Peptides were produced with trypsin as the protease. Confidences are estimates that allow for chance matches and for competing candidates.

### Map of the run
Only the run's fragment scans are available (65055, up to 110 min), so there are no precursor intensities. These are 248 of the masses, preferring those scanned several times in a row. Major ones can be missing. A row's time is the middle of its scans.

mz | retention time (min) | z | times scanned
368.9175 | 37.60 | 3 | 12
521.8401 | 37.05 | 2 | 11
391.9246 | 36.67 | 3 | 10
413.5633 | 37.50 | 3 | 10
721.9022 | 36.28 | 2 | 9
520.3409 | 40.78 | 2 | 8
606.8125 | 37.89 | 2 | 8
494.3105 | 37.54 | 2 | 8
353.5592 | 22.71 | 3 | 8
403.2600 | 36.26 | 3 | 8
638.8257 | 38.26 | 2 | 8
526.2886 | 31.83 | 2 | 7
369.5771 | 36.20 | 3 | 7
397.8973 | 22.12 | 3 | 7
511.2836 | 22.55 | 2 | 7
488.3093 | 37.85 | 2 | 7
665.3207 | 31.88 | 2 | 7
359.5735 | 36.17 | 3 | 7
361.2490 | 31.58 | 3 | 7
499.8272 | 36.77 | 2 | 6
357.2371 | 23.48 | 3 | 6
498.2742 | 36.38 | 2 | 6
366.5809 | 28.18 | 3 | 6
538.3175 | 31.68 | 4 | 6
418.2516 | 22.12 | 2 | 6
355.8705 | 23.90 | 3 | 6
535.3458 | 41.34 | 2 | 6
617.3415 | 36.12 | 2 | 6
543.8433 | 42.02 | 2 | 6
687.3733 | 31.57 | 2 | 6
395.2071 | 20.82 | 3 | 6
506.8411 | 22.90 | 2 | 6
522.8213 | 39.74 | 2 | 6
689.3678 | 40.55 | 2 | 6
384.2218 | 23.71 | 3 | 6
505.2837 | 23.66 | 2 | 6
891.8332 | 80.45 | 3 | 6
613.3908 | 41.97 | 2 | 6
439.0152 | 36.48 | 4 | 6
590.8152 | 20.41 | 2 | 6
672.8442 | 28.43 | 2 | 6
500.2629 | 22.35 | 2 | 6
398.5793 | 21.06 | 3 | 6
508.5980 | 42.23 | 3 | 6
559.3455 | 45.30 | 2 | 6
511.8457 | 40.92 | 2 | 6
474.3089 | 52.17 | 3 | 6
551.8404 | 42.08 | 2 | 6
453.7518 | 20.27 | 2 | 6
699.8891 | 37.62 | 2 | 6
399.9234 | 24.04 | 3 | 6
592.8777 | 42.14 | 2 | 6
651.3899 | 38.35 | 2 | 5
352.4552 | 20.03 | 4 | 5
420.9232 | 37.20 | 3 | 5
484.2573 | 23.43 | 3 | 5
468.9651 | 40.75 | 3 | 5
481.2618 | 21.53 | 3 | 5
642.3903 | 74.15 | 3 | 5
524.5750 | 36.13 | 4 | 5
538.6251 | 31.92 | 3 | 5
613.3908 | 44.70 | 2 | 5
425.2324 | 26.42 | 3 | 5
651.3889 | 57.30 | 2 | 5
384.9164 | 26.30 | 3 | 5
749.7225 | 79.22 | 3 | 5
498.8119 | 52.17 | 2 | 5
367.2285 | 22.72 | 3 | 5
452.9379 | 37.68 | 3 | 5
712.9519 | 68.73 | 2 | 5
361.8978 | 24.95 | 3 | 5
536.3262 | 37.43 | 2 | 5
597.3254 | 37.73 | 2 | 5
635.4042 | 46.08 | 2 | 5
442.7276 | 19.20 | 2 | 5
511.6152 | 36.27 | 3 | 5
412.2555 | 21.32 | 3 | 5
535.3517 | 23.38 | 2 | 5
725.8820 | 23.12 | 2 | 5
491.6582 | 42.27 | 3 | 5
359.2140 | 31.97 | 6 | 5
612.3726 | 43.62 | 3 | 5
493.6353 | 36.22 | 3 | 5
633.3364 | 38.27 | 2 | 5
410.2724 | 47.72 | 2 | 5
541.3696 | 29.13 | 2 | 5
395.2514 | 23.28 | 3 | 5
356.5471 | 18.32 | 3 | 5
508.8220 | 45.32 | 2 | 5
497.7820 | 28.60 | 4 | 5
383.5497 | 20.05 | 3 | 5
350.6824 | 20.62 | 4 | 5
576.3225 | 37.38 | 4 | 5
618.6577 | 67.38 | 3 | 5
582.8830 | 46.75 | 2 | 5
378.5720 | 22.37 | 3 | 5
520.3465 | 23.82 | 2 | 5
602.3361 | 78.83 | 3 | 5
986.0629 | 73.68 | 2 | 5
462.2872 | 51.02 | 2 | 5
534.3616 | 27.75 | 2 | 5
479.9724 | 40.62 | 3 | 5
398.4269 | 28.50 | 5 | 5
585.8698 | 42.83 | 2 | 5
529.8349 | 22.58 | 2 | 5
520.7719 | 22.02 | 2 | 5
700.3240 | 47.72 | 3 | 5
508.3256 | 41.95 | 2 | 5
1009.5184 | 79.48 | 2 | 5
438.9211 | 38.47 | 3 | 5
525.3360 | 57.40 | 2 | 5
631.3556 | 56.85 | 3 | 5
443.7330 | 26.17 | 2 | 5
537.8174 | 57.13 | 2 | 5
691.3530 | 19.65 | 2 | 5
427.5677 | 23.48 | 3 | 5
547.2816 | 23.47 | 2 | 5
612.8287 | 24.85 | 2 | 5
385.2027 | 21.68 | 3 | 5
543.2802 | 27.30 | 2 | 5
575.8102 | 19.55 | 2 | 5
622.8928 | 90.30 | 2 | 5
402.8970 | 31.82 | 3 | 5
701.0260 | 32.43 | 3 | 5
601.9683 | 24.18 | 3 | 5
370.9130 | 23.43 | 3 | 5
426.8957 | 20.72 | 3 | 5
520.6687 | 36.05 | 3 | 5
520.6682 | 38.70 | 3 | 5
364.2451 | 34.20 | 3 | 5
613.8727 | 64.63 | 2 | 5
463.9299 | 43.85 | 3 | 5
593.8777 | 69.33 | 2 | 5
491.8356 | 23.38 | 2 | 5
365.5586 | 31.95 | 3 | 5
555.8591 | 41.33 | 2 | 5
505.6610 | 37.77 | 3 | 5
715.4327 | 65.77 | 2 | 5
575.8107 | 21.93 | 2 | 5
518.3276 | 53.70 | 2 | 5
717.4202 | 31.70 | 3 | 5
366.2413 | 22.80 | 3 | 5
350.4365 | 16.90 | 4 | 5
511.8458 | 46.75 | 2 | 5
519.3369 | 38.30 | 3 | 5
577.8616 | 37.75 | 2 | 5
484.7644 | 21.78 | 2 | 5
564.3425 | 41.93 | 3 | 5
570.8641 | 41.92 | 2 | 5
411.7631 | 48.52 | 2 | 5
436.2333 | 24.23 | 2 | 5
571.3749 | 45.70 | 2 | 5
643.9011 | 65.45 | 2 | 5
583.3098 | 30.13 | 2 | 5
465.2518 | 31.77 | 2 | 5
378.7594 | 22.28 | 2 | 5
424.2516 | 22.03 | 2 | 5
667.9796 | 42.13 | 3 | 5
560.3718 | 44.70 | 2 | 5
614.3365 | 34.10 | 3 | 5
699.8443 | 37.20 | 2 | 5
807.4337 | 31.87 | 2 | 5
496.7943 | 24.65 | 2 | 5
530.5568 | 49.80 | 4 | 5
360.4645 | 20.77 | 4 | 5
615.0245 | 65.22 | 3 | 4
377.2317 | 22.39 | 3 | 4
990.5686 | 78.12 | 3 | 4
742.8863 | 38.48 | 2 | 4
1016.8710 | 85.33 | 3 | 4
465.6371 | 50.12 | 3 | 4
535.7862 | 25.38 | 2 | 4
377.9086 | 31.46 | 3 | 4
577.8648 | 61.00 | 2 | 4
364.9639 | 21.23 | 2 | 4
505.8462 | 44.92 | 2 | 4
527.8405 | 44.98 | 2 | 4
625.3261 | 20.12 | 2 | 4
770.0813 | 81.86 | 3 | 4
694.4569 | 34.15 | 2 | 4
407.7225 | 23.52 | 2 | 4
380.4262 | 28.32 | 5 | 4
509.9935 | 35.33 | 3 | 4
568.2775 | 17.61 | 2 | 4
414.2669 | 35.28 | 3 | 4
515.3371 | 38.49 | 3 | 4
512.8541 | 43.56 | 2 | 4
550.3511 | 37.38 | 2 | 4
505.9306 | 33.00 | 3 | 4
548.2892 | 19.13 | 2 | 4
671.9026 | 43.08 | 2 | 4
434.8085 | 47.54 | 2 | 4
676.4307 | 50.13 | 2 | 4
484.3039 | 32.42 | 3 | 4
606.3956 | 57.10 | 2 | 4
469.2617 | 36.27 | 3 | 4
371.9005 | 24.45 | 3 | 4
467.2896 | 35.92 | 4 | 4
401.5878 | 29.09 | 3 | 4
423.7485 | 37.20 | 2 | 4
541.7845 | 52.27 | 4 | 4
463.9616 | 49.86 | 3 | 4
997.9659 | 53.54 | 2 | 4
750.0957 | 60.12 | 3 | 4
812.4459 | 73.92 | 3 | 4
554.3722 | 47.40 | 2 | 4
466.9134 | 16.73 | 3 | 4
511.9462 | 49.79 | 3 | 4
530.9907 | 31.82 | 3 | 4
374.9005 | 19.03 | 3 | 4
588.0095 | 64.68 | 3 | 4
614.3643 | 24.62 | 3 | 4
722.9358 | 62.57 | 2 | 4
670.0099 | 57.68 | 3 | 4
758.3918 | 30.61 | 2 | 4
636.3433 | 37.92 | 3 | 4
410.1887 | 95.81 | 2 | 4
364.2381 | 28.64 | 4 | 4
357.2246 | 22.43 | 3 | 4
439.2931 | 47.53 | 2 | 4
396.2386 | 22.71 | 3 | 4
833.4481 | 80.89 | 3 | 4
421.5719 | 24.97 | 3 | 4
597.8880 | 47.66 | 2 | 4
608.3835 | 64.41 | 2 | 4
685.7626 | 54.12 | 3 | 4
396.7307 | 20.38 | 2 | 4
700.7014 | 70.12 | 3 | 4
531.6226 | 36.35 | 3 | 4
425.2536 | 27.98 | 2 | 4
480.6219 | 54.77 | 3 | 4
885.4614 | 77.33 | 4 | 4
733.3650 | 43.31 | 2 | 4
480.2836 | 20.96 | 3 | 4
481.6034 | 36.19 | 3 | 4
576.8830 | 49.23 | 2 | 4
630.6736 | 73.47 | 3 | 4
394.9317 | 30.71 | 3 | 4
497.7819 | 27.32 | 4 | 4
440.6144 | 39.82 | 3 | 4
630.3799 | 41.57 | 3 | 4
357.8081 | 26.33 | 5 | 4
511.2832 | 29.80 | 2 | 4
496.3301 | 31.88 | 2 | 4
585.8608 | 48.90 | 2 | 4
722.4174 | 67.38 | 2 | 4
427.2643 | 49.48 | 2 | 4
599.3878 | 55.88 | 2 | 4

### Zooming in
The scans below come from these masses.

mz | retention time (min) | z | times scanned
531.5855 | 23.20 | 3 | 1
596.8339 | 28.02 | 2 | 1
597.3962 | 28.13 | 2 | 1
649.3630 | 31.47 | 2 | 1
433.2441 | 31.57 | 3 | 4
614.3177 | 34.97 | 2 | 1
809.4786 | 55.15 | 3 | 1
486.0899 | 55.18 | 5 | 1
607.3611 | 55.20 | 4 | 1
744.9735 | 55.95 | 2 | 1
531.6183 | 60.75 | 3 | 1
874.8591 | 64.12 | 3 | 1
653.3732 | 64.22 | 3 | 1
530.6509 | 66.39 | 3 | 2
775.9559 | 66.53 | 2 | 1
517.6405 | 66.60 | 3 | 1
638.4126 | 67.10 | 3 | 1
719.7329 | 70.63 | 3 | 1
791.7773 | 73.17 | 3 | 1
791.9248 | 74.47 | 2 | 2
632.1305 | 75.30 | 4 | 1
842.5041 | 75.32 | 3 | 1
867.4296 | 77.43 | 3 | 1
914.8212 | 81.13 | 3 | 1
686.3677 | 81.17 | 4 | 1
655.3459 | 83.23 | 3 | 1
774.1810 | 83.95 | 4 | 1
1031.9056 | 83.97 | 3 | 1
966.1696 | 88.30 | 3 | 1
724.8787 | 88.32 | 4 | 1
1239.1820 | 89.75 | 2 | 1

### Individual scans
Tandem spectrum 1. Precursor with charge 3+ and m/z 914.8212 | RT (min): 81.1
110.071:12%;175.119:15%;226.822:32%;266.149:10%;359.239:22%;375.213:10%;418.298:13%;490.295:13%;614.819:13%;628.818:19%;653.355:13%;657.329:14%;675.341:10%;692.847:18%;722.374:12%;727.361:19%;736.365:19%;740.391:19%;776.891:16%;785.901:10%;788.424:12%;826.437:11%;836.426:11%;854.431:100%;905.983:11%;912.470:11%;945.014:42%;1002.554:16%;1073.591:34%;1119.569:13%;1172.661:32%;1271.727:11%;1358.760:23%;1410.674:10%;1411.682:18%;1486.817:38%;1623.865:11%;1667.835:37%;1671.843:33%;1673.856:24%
Hits:
- [TMTpro]-ANYSNPPAHGASVVATILSNDALR: 0.99
Fragment assignments: 854.431 [b(5)], 945.014 [y(19)^2], 1486.817 [y(15)], 1073.591 [y(10)], 1172.661 [y(11)], 1358.760 [y(13)], 359.239 [y(3)], 736.365 [b(12)^2], 628.818 [b(9)^2], 740.391 [b(4)], 727.361 [b(12)-H2O^2], 692.847 [b(11)^2], 776.891 [b(13)-H2O^2], 1002.554 [y(9)], 175.119 [y(1)], 657.329 [b(10)^2], 1119.569 [b(8)], 653.355 [b(3)], 490.295 [b(2)], 788.424 [y(7)], 110.071 [imm H], 722.374 [b(4)-H2O], 826.437 [a(5)], 1271.727 [y(12)], 1623.865 [y(16)], 912.470 [b(16)-H2O^2], 836.426 [b(5)-H2O], 675.341 [y(6)], 785.901 [b(13)^2], 266.149 [internal PPA]

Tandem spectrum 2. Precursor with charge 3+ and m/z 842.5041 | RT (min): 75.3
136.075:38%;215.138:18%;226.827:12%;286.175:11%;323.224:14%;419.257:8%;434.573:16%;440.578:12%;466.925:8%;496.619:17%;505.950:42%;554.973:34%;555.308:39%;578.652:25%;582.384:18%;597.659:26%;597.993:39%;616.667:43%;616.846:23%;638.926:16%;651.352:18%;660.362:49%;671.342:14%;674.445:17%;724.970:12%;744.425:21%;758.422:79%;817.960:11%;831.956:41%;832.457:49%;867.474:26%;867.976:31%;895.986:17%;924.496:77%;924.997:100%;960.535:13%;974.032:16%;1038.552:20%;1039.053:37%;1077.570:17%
Hits:
- [TMTpro]-IK[TMTpro]ELALATPDVDEAK[TMTpro]: 0.90
Fragment assignments: 582.384 [b(5)^2], 674.445 [b(7)^2], 1077.570 [y(7)], 638.926 [b(6)^2], 724.970 [b(8)^2]

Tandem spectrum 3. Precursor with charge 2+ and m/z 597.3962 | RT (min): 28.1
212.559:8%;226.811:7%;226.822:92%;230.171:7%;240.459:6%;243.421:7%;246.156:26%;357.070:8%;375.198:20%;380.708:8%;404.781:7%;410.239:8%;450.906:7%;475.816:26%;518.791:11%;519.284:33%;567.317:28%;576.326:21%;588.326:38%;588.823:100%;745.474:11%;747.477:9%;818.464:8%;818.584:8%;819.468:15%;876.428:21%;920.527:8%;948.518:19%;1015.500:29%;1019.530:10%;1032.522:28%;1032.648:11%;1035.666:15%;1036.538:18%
Hits: none found

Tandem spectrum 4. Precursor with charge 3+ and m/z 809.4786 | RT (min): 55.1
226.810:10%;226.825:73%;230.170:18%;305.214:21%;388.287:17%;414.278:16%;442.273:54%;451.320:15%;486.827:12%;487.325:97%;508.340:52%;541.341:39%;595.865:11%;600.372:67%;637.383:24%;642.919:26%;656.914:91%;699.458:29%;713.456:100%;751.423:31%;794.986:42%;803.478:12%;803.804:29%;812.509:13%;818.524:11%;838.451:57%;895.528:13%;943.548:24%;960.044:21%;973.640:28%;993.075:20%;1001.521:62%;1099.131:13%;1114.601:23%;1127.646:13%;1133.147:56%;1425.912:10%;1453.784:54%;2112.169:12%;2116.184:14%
Hits:
- [TMTpro]-HVK[TMTpro]PELIYSNEGK[TMTpro]: 0.99
Fragment assignments: 713.456 [b(7)^2], 487.325 [b(3)^2], 656.914 [b(6)^2], 600.372 [b(5)^2], 1001.521 [y(6)], 838.451 [y(5)], 1453.784 [y(10)], 442.273 [b(1)], 508.340 [y(2)], 794.986 [b(8)^2], 541.341 [b(2)], 751.423 [y(4)], 803.804 [prec-NH3^3], 973.640 [b(3)], 943.548 [y(11)^2], 637.383 [y(3)], 1114.601 [y(7)], 305.214 [intact tag], 960.044 [b(11)^2], 993.075 [y(12)^2], 414.278 [a(1)], 451.320 [y(1)], 895.528 [b(10)^2], 803.478 [prec-H2O^3], 1425.912 [b(7)]

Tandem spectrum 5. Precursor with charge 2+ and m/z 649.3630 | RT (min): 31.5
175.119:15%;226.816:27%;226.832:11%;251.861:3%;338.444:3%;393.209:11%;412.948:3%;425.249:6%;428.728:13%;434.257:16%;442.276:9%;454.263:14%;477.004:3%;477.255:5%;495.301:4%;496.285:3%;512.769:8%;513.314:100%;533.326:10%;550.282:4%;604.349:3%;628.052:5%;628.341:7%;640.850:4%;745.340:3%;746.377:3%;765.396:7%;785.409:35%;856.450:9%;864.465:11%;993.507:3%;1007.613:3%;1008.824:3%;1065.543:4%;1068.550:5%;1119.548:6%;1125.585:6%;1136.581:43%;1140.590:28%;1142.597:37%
Hits:
- [TMTpro]-EVHDAPAVR: 0.99
Fragment assignments: 513.314 [y(5)], 785.409 [b(4)], 434.257 [b(1)], 175.119 [y(1)], 428.728 [b(5)^2], 864.465 [y(8)], 393.209 [b(4)^2], 533.326 [b(2)], 442.276 [y(4)], 856.450 [b(5)], 512.769 [b(7)^2], 765.396 [y(7)], 628.341 [y(6)], 425.249 [y(4)-NH3], 477.255 [b(6)^2], 640.850 [prec-NH3^2], 496.285 [y(5)-NH3]

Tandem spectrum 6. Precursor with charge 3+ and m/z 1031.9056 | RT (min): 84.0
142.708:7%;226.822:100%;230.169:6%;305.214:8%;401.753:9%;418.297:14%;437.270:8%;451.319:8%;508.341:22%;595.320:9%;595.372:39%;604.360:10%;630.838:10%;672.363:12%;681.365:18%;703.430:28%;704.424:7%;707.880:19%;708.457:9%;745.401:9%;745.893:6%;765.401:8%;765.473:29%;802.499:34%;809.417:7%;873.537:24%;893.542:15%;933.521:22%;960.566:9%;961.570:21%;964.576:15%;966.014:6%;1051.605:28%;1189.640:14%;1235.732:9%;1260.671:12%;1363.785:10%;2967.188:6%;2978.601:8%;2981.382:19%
Hits:
- [TMTpro]-IDAVVASNDATAGGAIQALSAQGLSGK[TMTpro]: 0.99
Fragment assignments: 595.372 [y(3)], 802.499 [b(5)], 765.473 [y(5)], 1051.605 [y(8)], 703.430 [b(4)], 873.537 [b(6)], 508.341 [y(2)], 964.576 [y(7)], 893.542 [y(6)], 1189.640 [b(9)], 418.297 [b(1)], 1260.671 [b(10)], 604.360 [b(3)], 1363.785 [y(11)], 960.566 [b(7)], 708.457 [y(4)], 1235.732 [y(10)], 305.214 [intact tag], 451.319 [y(1)]

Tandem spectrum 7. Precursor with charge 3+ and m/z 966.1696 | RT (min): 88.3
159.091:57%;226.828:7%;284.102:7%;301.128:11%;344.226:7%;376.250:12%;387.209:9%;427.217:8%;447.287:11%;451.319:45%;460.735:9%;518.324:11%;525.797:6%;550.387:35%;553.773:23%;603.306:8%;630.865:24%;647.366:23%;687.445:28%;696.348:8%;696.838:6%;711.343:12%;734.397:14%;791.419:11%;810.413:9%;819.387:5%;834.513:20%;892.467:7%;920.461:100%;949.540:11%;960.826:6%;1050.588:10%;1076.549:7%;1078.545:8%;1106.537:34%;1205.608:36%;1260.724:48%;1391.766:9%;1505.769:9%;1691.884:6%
Hits:
- [TMTpro]-AAAESGEWVWNMPLTDFHVK[TMTpro]: 0.99
Fragment assignments: 920.461 [b(7)], 159.091 [imm W], 1260.724 [y(8)], 451.319 [y(1)], 1205.608 [b(9)], 550.387 [y(2)], 1106.537 [b(8)], 687.445 [y(3)], 630.865 [y(8)^2], 647.366 [b(4)], 834.513 [y(4)], 734.397 [b(5)], 376.250 [b(1)], 711.343 [internal PLTDFH], 518.324 [b(3)], 791.419 [b(6)], 301.128 [internal WN], 447.287 [b(2)], 949.540 [y(5)], 1050.588 [y(6)], 1391.766 [y(9)], 427.217 [internal PLTD], 1078.545 [a(8)], 892.467 [a(7)], 344.226 [y(3)^2], 525.797 [y(6)^2], 1691.884 [y(11)]

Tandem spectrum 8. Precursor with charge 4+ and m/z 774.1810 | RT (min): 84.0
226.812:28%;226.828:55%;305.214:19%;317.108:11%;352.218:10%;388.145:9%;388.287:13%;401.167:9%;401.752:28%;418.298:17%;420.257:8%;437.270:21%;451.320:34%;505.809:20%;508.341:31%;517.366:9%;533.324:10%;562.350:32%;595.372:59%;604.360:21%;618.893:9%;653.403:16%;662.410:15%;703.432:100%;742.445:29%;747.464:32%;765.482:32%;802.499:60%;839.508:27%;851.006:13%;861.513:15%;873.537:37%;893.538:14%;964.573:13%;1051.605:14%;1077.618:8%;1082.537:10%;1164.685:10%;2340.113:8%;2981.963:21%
Same neutral mass as scan 6, in a different charge state and at about the same time. Recurring here: scan 6's b(6), y(1), y(2), y(3), y(5), y(6), y(7) and y(8).
Hits:
- [TMTpro]-IDAVVASNDATAGGAIQALSAQGLSGK[TMTpro]: 0.99
Fragment assignments: 703.432 [b(4)], 802.499 [b(5)], 595.372 [y(3)], 873.537 [b(6)], 451.320 [y(1)], 747.464 [y(5)-H2O], 765.482 [y(5)], 508.341 [y(2)], 604.360 [b(3)], 305.214 [intact tag], 418.298 [b(1)], 893.538 [y(6)], 1051.605 [y(8)], 964.573 [y(7)], 317.108 [internal SND], 1164.685 [y(9)], 533.324 [b(2)], 388.145 [internal ASND]

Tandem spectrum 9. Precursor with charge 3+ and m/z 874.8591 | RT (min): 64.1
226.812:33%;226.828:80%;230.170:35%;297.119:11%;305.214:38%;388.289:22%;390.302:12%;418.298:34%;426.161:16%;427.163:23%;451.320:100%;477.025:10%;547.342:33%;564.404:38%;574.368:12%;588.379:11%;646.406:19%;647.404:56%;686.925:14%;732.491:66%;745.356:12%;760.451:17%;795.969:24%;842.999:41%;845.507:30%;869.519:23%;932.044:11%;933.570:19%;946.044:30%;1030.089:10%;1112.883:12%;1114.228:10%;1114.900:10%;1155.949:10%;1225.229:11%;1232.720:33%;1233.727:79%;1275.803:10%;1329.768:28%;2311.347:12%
Hits:
- [TMTpro]-IEVGASK[TMTpro]PEAVSNPALK[TMTpro]: 0.99
Fragment assignments: 451.320 [y(1)], 732.491 [y(4)], 647.404 [b(7)^2], 305.214 [intact tag], 564.404 [y(2)], 418.298 [b(1)], 1232.720 [y(9)], 547.342 [b(2)], 845.507 [b(11)^2], 946.044 [b(13)^2], 1329.768 [y(10)], 795.969 [b(10)^2], 646.406 [b(3)], 933.570 [y(6)], 760.451 [b(9)^2], 686.925 [b(8)-H2O^2], 390.302 [a(1)], 1030.089 [b(15)^2], 1275.803 [b(7)-H2O]

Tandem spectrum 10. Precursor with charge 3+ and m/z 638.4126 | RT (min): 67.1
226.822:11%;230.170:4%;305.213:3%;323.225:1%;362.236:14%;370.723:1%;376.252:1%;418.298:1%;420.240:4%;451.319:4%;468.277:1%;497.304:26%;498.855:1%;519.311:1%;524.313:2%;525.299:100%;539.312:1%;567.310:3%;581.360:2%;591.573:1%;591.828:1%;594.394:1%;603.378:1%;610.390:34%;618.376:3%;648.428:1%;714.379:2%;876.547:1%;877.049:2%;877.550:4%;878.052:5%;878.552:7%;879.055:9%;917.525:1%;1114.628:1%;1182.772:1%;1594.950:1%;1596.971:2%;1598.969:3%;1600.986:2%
Hits:
- [TMTpro]-DVVIGELK[TMTpro]K[TMTpro]: 0.90
Fragment assignments: 451.319 [y(1)], 420.240 [b(1)], 305.213 [intact tag], 618.376 [b(3)], 519.311 [b(2)], 1182.772 [y(5)], 917.525 [b(6)], 498.855 [y(3)^2], 648.428 [y(6)^2]

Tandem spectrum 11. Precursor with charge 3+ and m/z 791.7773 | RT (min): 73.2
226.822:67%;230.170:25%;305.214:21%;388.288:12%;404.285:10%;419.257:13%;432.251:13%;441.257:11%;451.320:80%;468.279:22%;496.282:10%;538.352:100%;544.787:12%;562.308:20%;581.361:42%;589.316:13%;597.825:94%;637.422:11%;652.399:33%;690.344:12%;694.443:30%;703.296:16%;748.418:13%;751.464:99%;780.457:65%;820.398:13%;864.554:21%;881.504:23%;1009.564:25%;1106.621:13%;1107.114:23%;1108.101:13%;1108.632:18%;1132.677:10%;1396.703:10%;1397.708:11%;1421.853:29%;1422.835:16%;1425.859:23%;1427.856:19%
Hits:
- [TMTpro]-YLAQTQNASDLIGGVSK[TMTpro]: 0.99
Fragment assignments: 538.352 [y(2)], 751.464 [y(5)], 451.320 [y(1)], 780.457 [b(4)], 581.361 [b(2)], 652.399 [b(3)], 694.443 [y(4)], 1009.564 [b(6)], 881.504 [b(5)], 468.279 [b(1)], 305.214 [intact tag], 864.554 [y(6)], 637.422 [y(3)], 1397.708 [b(10)+i], 1396.703 [b(10)]

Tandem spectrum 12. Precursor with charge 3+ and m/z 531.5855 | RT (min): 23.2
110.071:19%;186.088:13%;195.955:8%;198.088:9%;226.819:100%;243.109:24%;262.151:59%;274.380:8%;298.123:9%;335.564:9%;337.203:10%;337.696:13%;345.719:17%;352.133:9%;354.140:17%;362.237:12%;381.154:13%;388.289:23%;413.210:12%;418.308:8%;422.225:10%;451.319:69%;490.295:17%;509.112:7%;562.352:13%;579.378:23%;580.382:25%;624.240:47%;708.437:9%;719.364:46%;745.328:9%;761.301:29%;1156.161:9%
Hits:
- [TMTpro]-GQNDLHSC[Carbamidomethyl]DSR: 0.99
Fragment assignments: 262.151 [y(2)], 624.240 [y(5)], 719.364 [b(4)], 761.301 [y(6)], 110.071 [imm H], 490.295 [b(2)], 381.154 [y(6)^2], 362.237 [b(1)]

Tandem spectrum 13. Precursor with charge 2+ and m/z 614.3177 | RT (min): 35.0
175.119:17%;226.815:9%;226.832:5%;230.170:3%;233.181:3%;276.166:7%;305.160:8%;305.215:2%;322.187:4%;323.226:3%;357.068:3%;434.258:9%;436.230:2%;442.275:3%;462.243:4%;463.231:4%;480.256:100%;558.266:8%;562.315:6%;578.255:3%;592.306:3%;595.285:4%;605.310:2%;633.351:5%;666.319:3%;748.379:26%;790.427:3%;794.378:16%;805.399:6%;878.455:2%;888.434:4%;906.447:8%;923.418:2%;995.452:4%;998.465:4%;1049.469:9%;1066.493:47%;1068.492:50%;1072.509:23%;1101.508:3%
Hits:
- [TMTpro]-EQADGTFR: 0.99
Fragment assignments: 480.256 [y(4)], 748.379 [b(4)], 175.119 [y(1)], 794.378 [y(7)], 434.258 [b(1)], 906.447 [b(6)], 305.160 [y(2)-NH3], 562.315 [b(2)], 805.399 [b(5)], 633.351 [b(3)], 888.434 [b(6)-H2O], 595.285 [y(5)], 462.243 [y(4)-H2O], 463.231 [y(4)-NH3], 322.187 [y(2)], 666.319 [y(6)], 578.255 [y(5)-NH3], 878.455 [a(6)], 305.215 [intact tag], 605.310 [prec-H2O^2]

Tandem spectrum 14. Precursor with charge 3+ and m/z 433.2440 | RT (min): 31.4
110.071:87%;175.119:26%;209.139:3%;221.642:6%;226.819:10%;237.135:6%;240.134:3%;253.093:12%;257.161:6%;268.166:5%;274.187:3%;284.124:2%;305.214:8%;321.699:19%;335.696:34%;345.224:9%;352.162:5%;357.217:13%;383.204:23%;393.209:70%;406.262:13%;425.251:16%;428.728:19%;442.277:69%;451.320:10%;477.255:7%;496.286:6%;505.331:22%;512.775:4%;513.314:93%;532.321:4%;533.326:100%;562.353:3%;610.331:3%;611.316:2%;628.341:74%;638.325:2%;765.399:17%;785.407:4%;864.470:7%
The same neutral mass as scan 5, in a different charge state and at about the same time. Recurring here: scan 5's b(6)^2, b(7)^2, y(1), y(4), y(5), y(6), y(7) and y(8).
Hits:
- [TMTpro]-EVHDAPAVR: 0.99
Fragment assignments: 533.326 [b(2)], 513.314 [y(5)], 110.071 [imm H], 628.341 [y(6)], 393.209 [b(4)^2], 442.277 [y(4)], 335.696 [b(3)^2], 175.119 [y(1)], 383.204 [y(7)^2], 505.331 [a(2)], 428.728 [b(5)^2], 765.399 [y(7)], 425.251 [y(4)-NH3], 406.262 [a(1)], 253.093 [internal HD], 345.224 [y(3)], 305.214 [intact tag], 864.470 [y(8)], 477.255 [b(6)^2], 257.161 [y(5)^2], 221.642 [y(4)^2], 237.135 [internal VH], 496.286 [y(5)-NH3], 352.162 [internal VHD], 268.166 [internal PAV], 512.775 [b(7)^2], 785.407 [b(4)], 274.187 [y(2)], 209.139 [internal VH-CO], 610.331 [y(6)-H2O], 240.134 [internal APA], 611.316 [y(6)-NH3], 284.124 [internal DAP]

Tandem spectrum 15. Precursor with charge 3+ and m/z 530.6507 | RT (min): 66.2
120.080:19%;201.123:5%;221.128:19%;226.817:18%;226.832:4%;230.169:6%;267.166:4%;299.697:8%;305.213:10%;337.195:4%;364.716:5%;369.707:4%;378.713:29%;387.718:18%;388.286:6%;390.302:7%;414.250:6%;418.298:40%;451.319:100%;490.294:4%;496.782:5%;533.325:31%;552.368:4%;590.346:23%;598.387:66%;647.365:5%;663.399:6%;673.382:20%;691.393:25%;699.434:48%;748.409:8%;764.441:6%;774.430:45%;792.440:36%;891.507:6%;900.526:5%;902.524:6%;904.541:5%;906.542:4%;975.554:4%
Hits:
- [TMTpro]-IN[Deamidated]GTTVTFK[TMTpro]: 0.99
Fragment assignments: 451.319 [y(1)], 598.387 [y(2)], 699.434 [y(3)], 774.430 [b(5)-H2O], 418.298 [b(1)], 792.440 [b(5)], 533.325 [b(2)], 691.393 [b(4)], 590.346 [b(3)], 673.382 [b(4)-H2O], 120.080 [imm F], 305.213 [intact tag], 299.697 [y(2)^2], 390.302 [a(1)], 663.399 [a(4)], 764.441 [a(5)], 891.507 [b(6)], 201.123 [internal TV]

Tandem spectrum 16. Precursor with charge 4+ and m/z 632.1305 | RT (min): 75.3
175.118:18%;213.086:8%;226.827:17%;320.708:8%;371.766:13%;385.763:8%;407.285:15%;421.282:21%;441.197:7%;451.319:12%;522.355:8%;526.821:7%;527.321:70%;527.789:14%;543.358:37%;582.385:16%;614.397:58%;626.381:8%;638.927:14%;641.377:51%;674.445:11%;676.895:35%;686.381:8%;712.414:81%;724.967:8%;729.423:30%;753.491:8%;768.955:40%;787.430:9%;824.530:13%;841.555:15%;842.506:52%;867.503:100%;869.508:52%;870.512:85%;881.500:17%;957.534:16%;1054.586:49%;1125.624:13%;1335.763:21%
The same neutral mass as scan 2, in a different charge state and at about the same time. The peaks in common include that scan's b(5)^2, b(6)^2, b(7)^2 and b(8)^2.
Hits:
- [TMTpro]-IK[TMTpro]ELALATPDVDEAK[TMTpro]: 0.90
Fragment assignments: 582.385 [b(5)^2], 638.927 [b(6)^2], 451.319 [y(1)], 674.445 [b(7)^2], 522.355 [y(2)], 724.967 [b(8)^2]
Probably co-isolated: [TMTpro]-RVPLAPDIDAAIIAR (3+), giving 175.118 [y(1)], 543.358 [y(5)], 614.397 [y(6)], 729.423 [y(7)], 841.555 [b(5)], 842.506 [y(8)], 957.534 [y(9)], 1054.586 [y(10)], 1125.624 [y(11)], 1335.763 [y(13)]

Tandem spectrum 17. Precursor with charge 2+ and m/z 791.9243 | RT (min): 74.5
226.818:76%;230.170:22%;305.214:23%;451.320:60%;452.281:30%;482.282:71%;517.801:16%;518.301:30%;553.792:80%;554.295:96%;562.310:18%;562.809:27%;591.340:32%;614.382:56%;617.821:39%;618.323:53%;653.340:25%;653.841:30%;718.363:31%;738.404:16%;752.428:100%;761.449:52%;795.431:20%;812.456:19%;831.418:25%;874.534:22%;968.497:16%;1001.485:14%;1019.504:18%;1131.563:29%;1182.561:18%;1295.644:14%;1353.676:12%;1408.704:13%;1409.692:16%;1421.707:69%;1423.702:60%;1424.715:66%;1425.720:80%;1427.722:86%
Hits:
- [TMTpro]-FYTDSTYLIR: 0.99
Fragment assignments: 752.428 [y(6)], 452.281 [b(1)], 1131.563 [y(9)], 831.418 [b(4)], 305.214 [intact tag], 1182.561 [b(7)], 1019.504 [b(6)], 968.497 [y(8)], 1001.485 [b(6)-H2O], 1295.644 [b(8)]

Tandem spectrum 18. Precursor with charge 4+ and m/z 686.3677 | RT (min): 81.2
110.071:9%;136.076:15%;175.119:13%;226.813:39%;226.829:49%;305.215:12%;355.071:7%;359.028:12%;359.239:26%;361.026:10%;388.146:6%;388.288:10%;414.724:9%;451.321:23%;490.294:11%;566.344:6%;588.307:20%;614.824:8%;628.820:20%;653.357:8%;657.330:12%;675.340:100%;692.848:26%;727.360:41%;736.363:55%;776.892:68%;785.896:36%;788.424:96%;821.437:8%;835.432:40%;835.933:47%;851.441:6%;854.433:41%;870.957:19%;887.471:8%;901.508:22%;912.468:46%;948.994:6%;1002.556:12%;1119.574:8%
Same neutral mass as scan 1, in a different charge state and at about the same time. Shared peaks include scan 1's b(11)^2, b(12)^2, b(13)^2, y(1), y(3), y(6), y(7) and y(9).
Hits:
- [TMTpro]-ANYSNPPAHGASVVATILSNDALR: 0.99
Fragment assignments: 675.340 [y(6)], 788.424 [y(7)], 776.892 [b(13)-H2O^2], 736.363 [b(12)^2], 835.933 [b(14)^2+i], 912.468 [b(16)-H2O^2], 854.433 [b(5)], 727.360 [b(12)-H2O^2], 835.432 [b(14)^2], 785.896 [b(13)^2], 692.848 [b(11)^2], 359.239 [y(3)], 901.508 [y(8)], 628.820 [b(9)^2], 588.307 [y(5)], 870.957 [b(15)^2], 136.076 [imm Y], 175.119 [y(1)], 1002.556 [y(9)], 305.215 [intact tag], 657.330 [b(10)^2], 490.294 [b(2)], 110.071 [imm H], 1119.574 [b(8)], 653.357 [b(3)], 388.146 [internal SNDA]

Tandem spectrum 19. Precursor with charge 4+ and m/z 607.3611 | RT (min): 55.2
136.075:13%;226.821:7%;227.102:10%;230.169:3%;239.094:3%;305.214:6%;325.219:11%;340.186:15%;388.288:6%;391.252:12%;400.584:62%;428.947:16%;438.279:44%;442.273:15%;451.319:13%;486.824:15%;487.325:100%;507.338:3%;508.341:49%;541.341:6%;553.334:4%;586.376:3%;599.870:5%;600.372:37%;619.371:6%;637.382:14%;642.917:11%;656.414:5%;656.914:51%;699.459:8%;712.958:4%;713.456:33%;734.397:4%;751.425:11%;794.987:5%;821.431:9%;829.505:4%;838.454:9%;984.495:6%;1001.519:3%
Same neutral mass as scan 4, in a different charge state and at about the same time. The peaks in common include that scan's b(7)^2, b(8)^2, y(1), y(2), y(3), y(4), y(5) and y(6).
Hits:
- [TMTpro]-HVK[TMTpro]PELIYSNEGK[TMTpro]: 0.99
Fragment assignments: 487.325 [b(3)^2], 400.584 [b(5)^3], 656.914 [b(6)^2], 508.341 [y(2)], 438.279 [b(6)^3], 600.372 [b(5)^2], 713.456 [b(7)^2], 442.273 [b(1)], 340.186 [internal PEL], 637.382 [y(3)], 451.319 [y(1)], 136.075 [imm Y], 325.219 [b(3)^3], 751.425 [y(4)], 227.102 [internal PE], 838.454 [y(5)], 821.431 [y(5)-NH3], 541.341 [b(2)], 984.495 [y(6)-NH3], 305.214 [intact tag], 619.371 [y(3)-H2O], 794.987 [b(8)^2], 734.397 [y(4)-NH3], 829.505 [b(9)-H2O^2], 1001.519 [y(6)]

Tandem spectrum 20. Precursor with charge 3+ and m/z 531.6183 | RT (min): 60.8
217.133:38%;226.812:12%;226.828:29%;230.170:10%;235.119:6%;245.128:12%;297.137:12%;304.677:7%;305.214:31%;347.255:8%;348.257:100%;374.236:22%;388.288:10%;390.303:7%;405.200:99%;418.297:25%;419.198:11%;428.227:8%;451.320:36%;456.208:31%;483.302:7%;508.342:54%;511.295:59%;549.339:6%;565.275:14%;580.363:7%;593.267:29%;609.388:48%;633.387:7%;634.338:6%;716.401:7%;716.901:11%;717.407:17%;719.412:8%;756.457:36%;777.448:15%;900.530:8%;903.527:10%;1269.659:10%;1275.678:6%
Hits:
- [TMTpro]-C[Trioxidation]HPFFTGK[TMTpro]: 0.90
Fragment assignments: 508.342 [y(2)], 609.388 [y(3)], 756.457 [y(4)], 451.320 [y(1)], 305.214 [intact tag], 456.208 [b(1)], 593.267 [b(2)], 565.275 [a(2)], 297.137 [b(2)^2], 419.198 [b(4)^2], 903.527 [y(5)]

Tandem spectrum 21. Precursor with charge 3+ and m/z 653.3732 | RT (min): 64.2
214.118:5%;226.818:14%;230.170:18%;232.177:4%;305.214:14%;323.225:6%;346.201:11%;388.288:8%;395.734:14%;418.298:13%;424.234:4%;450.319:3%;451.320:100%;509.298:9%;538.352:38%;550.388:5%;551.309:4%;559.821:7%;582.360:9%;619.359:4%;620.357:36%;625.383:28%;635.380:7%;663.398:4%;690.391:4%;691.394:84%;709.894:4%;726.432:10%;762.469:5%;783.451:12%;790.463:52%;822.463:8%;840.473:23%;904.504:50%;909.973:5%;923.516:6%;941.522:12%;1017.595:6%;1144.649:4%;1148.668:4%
Hits:
- [TMTpro]-LSDAVNLTGGTSSK[TMTpro]: 0.99
Fragment assignments: 451.320 [y(1)], 691.394 [b(4)], 790.463 [b(5)], 904.504 [b(6)], 538.352 [y(2)], 620.357 [b(3)], 625.383 [y(3)], 840.473 [y(6)], 305.214 [intact tag], 418.298 [b(1)], 941.522 [y(7)], 783.451 [y(5)], 726.432 [y(4)], 822.463 [y(6)-H2O], 1017.595 [b(7)], 923.516 [y(7)-H2O], 214.118 [internal VN], 762.469 [a(5)], 663.398 [a(4)]

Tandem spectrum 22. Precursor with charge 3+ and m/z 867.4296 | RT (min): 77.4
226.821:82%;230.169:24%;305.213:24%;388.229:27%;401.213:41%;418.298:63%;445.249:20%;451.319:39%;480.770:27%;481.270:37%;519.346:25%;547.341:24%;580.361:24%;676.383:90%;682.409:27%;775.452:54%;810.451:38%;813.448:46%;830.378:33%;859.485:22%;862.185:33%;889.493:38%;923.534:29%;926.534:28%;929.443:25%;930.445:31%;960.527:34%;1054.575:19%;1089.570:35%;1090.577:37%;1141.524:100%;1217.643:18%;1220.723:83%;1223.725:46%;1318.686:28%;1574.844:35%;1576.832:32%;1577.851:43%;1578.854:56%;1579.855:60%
Hits:
- [TMTpro]-LEEVNAELEQPDVWNEPER: 0.99
Fragment assignments: 1141.524 [y(9)], 676.383 [b(3)], 418.298 [b(1)], 775.452 [b(4)], 401.213 [y(3)], 889.493 [b(5)], 1090.577 [b(7)+i], 1089.570 [b(7)], 960.527 [b(6)], 830.378 [y(6)], 929.443 [y(7)], 519.346 [a(2)], 305.213 [intact tag], 547.341 [b(2)]

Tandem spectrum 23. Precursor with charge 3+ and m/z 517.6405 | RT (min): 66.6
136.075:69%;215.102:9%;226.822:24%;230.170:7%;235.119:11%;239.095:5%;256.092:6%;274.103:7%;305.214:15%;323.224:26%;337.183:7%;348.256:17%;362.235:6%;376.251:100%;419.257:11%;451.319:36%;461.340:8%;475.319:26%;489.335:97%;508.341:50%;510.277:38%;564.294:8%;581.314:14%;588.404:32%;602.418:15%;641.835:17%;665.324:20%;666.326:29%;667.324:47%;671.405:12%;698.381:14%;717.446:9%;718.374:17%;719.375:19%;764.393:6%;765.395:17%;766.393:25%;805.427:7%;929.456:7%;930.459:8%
Hits:
- [TMTpro]-GLIYEGYK[TMTpro]: 0.95
Fragment assignments: 136.075 [imm Y], 451.319 [y(1)], 588.404 [b(3)], 475.319 [b(2)], 305.214 [intact tag], 671.405 [y(3)], 362.235 [b(1)]

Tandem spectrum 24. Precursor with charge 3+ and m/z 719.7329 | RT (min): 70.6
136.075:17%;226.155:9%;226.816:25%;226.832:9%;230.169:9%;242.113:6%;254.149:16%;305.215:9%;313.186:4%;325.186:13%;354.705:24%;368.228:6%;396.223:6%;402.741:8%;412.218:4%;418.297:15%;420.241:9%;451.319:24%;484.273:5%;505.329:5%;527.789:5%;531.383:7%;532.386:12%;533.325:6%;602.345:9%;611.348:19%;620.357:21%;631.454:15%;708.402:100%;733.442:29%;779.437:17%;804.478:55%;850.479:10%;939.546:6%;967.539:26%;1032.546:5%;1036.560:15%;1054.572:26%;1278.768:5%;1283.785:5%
Hits:
- [TMTpro]-DLSLAYSPGVAAPC[Carbamidomethyl]K[TMTpro]: 0.99
Fragment assignments: 708.402 [y(3)], 804.478 [b(5)], 733.442 [b(4)], 967.539 [b(6)], 1054.572 [b(7)], 354.705 [y(3)^2], 451.319 [y(1)], 620.357 [b(3)], 611.348 [y(2)], 136.075 [imm Y], 779.437 [y(4)], 254.149 [internal PGV], 1036.560 [b(7)-H2O], 325.186 [internal PGVA], 850.479 [y(5)], 420.241 [b(1)], 305.215 [intact tag], 602.345 [b(3)-H2O], 533.325 [b(2)], 242.113 [internal SPG], 396.223 [internal PGVAA], 939.546 [a(6)], 505.329 [a(2)]

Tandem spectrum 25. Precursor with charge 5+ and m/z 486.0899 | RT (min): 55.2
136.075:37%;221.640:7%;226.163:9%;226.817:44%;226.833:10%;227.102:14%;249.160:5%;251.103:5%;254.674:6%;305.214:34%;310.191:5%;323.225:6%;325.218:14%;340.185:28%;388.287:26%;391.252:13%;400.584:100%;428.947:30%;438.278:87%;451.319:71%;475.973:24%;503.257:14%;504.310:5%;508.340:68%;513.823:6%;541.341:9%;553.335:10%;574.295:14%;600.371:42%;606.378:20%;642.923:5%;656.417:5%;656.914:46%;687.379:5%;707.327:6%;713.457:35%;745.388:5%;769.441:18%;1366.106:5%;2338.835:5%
The same neutral mass as scan 4, at another charge and at about the same time. Recurring here: that scan's b(2), b(5)^2, b(6)^2, b(7)^2, y(1) and y(2).
Hits:
- [TMTpro]-HVK[TMTpro]PELIYSNEGK[TMTpro]: 0.99
Fragment assignments: 400.584 [b(5)^3], 438.278 [b(6)^3], 451.319 [y(1)], 508.340 [y(2)], 656.914 [b(6)^2], 600.371 [b(5)^2], 136.075 [imm Y], 713.457 [b(7)^2], 305.214 [intact tag], 340.185 [internal PEL], 475.973 [b(7)^3], 325.218 [b(3)^3], 227.102 [internal PE], 226.163 [y(1)^2], 541.341 [b(2)], 221.640 [b(1)^2], 254.674 [y(2)^2], 310.191 [y(3)-H2O^2], 251.103 [internal YS]

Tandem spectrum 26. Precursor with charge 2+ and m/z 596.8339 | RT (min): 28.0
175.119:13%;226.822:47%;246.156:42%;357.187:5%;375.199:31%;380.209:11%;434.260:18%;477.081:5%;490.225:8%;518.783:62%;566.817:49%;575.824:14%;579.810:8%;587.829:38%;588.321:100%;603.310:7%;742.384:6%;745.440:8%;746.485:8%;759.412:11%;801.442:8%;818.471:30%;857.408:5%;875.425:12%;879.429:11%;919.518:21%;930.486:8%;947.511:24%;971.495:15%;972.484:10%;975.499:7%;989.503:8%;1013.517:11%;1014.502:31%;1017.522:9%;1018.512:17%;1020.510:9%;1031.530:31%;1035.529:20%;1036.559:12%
Hits:
- [TMTpro]-ELRDEAR: 0.95
Fragment assignments: 588.321 [prec-NH3^2], 246.156 [y(2)], 587.829 [prec-H2O^2], 375.199 [y(3)], 818.471 [b(4)], 947.511 [b(5)], 919.518 [a(5)], 434.260 [b(1)], 175.119 [y(1)], 380.209 [y(6)^2], 759.412 [y(6)], 801.442 [b(4)-NH3], 930.486 [b(5)-NH3], 490.225 [y(4)], 742.384 [y(6)-NH3], 357.187 [y(3)-H2O]

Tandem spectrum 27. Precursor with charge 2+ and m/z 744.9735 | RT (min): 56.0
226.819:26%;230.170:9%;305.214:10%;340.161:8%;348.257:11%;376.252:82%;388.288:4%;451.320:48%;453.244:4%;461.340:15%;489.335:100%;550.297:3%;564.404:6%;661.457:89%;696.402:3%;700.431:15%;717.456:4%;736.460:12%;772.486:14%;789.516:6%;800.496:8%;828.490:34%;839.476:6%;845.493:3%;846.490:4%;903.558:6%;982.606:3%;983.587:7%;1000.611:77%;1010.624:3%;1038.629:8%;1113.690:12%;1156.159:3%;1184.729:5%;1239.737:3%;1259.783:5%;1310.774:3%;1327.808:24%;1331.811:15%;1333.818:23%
Hits:
- [TMTpro]-ALPNQPIK[TMTpro]: 0.99
Fragment assignments: 489.335 [b(2)], 661.457 [y(3)], 376.252 [b(1)], 1000.611 [y(6)], 451.320 [y(1)], 828.490 [b(5)], 461.340 [a(2)], 700.431 [b(4)], 772.486 [y(4)-NH3], 1113.690 [y(7)], 736.460 [prec-NH3^2], 348.257 [a(1)], 305.214 [intact tag], 340.161 [internal PNQ], 1038.629 [b(7)], 800.496 [a(5)], 983.587 [y(6)-NH3], 564.404 [y(2)], 903.558 [y(5)], 789.516 [y(4)], 453.244 [internal LPNQ], 550.297 [internal PNQPI]

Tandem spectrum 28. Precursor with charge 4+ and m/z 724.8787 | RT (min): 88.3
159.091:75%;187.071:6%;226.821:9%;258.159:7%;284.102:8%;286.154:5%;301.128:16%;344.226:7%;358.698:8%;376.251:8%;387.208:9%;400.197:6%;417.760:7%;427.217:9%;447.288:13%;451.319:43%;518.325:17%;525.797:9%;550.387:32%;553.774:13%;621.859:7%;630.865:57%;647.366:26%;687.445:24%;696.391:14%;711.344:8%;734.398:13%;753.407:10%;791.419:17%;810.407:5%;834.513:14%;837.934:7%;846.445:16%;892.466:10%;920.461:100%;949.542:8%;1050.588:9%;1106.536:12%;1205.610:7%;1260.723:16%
Same neutral mass as scan 7, in a different charge state and at about the same time. Shared peaks include scan 7's y(3), y(3)^2, y(4), y(5), y(6), y(6)^2, y(8) and y(8)^2.
Hits:
- [TMTpro]-AAAESGEWVWNMPLTDFHVK[TMTpro]: 0.99
Fragment assignments: 920.461 [b(7)], 159.091 [imm W], 630.865 [y(8)^2], 451.319 [y(1)], 550.387 [y(2)], 647.366 [b(4)], 687.445 [y(3)], 518.325 [b(3)], 791.419 [b(6)], 1260.723 [y(8)], 846.445 [y(11)^2], 301.128 [internal WN], 696.391 [y(9)^2], 834.513 [y(4)], 734.398 [b(5)], 447.288 [b(2)], 1106.536 [b(8)], 753.407 [y(10)^2], 892.466 [a(7)], 1050.588 [y(6)], 427.217 [internal PLTD], 525.797 [y(6)^2], 949.542 [y(5)], 376.251 [b(1)], 711.344 [internal PLTDFH], 1205.610 [b(9)], 258.159 [internal WV-CO], 344.226 [y(3)^2], 621.859 [y(8)-H2O^2], 417.760 [y(4)^2], 837.934 [y(11)-NH3^2], 400.197 [internal VWN], 187.071 [internal GE], 286.154 [internal WV]

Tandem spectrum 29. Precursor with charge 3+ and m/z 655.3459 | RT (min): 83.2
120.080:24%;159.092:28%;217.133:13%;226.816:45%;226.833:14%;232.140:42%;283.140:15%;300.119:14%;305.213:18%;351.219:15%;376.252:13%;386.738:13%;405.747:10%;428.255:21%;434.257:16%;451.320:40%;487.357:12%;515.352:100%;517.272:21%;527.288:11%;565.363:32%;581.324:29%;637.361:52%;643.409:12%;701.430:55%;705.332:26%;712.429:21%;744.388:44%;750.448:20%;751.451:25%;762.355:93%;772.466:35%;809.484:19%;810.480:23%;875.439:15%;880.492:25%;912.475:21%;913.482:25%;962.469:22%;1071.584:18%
Hits:
- [TMTpro]-PIWATESIGGMGLDGR: 0.99
Fragment assignments: 515.352 [b(2)], 762.355 [y(8)], 701.430 [b(3)], 232.140 [y(2)], 772.466 [b(4)], 159.092 [imm W], 705.332 [y(7)], 962.469 [y(10)], 517.272 [y(5)], 305.213 [intact tag], 1071.584 [b(7)-H2O], 875.439 [y(9)], 487.357 [a(2)]

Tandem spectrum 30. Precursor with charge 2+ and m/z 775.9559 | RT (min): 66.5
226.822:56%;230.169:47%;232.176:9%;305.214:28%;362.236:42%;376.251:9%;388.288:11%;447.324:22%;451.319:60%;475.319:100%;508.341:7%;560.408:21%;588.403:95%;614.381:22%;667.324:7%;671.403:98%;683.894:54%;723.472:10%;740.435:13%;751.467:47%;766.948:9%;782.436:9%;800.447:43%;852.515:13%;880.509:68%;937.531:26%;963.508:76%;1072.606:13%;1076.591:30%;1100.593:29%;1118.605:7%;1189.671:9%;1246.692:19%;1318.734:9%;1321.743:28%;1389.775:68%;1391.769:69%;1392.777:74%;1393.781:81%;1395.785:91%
Same neutral mass as scan 23, at another charge and at about the same time. The peaks in common include that scan's b(1), b(2), b(3), y(1) and y(3).
Hits:
- [TMTpro]-GLIYEGYK[TMTpro]: 0.99
Fragment assignments: 475.319 [b(2)], 671.403 [y(3)], 588.403 [b(3)], 963.508 [y(5)], 880.509 [b(5)], 451.319 [y(1)], 751.467 [b(4)], 800.447 [y(4)], 362.236 [b(1)], 1076.591 [y(6)], 1100.593 [b(7)], 305.214 [intact tag], 937.531 [b(6)], 614.381 [y(2)], 447.324 [a(2)], 560.408 [a(3)], 852.515 [a(5)], 723.472 [a(4)], 766.948 [prec-H2O^2], 782.436 [y(4)-H2O], 1189.671 [y(7)]

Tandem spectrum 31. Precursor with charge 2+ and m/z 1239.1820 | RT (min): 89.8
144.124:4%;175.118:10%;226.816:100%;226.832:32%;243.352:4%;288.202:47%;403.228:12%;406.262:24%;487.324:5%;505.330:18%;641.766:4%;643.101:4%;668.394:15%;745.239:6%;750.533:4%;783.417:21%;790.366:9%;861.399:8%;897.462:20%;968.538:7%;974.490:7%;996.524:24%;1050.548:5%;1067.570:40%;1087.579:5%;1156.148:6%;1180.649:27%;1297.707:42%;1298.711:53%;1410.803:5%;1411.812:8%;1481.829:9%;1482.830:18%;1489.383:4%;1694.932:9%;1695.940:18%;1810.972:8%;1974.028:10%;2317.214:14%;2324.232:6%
Hits:
- [TMTpro]-TVYDNVAIPLIIAGASGDDIR: 0.99
Fragment assignments: 1298.711 [y(13)+i], 288.202 [y(2)], 1297.707 [y(13)], 1067.570 [b(7)], 1180.649 [b(8)], 406.262 [b(1)], 996.524 [b(6)], 783.417 [b(4)], 897.462 [b(5)], 505.330 [b(2)], 1695.940 [y(17)+i], 668.394 [b(3)], 403.228 [y(3)], 175.118 [y(1)], 1694.932 [y(17)], 790.366 [y(8)], 1481.829 [y(15)], 1411.812 [y(14)+i], 861.399 [y(9)], 968.538 [a(6)], 974.490 [y(10)], 1410.803 [y(14)], 1050.548 [b(7)-NH3], 1087.579 [y(11)], 487.324 [b(2)-H2O]

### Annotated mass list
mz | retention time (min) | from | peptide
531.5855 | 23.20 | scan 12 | [TMTpro]-GQNDLHSC[Carbamidomethyl]DSR
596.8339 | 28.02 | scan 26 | [TMTpro]-ELRDEAR
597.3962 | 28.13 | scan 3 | unknown
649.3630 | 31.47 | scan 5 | [TMTpro]-EVHDAPAVR
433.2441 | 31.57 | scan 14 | [TMTpro]-EVHDAPAVR
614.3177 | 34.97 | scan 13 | [TMTpro]-EQADGTFR
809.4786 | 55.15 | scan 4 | [TMTpro]-HVK[TMTpro]PELIYSNEGK[TMTpro]
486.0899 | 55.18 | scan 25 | [TMTpro]-HVK[TMTpro]PELIYSNEGK[TMTpro]
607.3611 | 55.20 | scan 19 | [TMTpro]-HVK[TMTpro]PELIYSNEGK[TMTpro]
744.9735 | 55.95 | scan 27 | [TMTpro]-ALPNQPIK[TMTpro]
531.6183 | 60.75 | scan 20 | [TMTpro]-C[Trioxidation]HPFFTGK[TMTpro]
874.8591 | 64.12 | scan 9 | [TMTpro]-IEVGASK[TMTpro]PEAVSNPALK[TMTpro]
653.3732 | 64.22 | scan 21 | [TMTpro]-LSDAVNLTGGTSSK[TMTpro]
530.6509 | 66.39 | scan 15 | [TMTpro]-IN[Deamidated]GTTVTFK[TMTpro]
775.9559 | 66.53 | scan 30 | [TMTpro]-GLIYEGYK[TMTpro]
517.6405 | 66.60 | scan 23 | [TMTpro]-GLIYEGYK[TMTpro]
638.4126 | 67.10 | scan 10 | [TMTpro]-DVVIGELK[TMTpro]K[TMTpro]
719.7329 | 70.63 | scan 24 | [TMTpro]-DLSLAYSPGVAAPC[Carbamidomethyl]K[TMTpro]
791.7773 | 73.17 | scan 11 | [TMTpro]-YLAQTQNASDLIGGVSK[TMTpro]
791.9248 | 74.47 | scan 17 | [TMTpro]-FYTDSTYLIR
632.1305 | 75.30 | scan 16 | [TMTpro]-IK[TMTpro]ELALATPDVDEAK[TMTpro]
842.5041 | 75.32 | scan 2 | [TMTpro]-IK[TMTpro]ELALATPDVDEAK[TMTpro]
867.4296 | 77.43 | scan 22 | [TMTpro]-LEEVNAELEQPDVWNEPER
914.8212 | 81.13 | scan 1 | [TMTpro]-ANYSNPPAHGASVVATILSNDALR
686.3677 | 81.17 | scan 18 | [TMTpro]-ANYSNPPAHGASVVATILSNDALR
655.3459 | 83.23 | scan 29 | [TMTpro]-PIWATESIGGMGLDGR
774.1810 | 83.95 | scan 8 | [TMTpro]-IDAVVASNDATAGGAIQALSAQGLSGK[TMTpro]
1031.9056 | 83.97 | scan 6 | [TMTpro]-IDAVVASNDATAGGAIQALSAQGLSGK[TMTpro]
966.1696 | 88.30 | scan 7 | [TMTpro]-AAAESGEWVWNMPLTDFHVK[TMTpro]
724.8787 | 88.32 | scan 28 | [TMTpro]-AAAESGEWVWNMPLTDFHVK[TMTpro]
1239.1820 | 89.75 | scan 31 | [TMTpro]-TVYDNVAIPLIIAGASGDDIR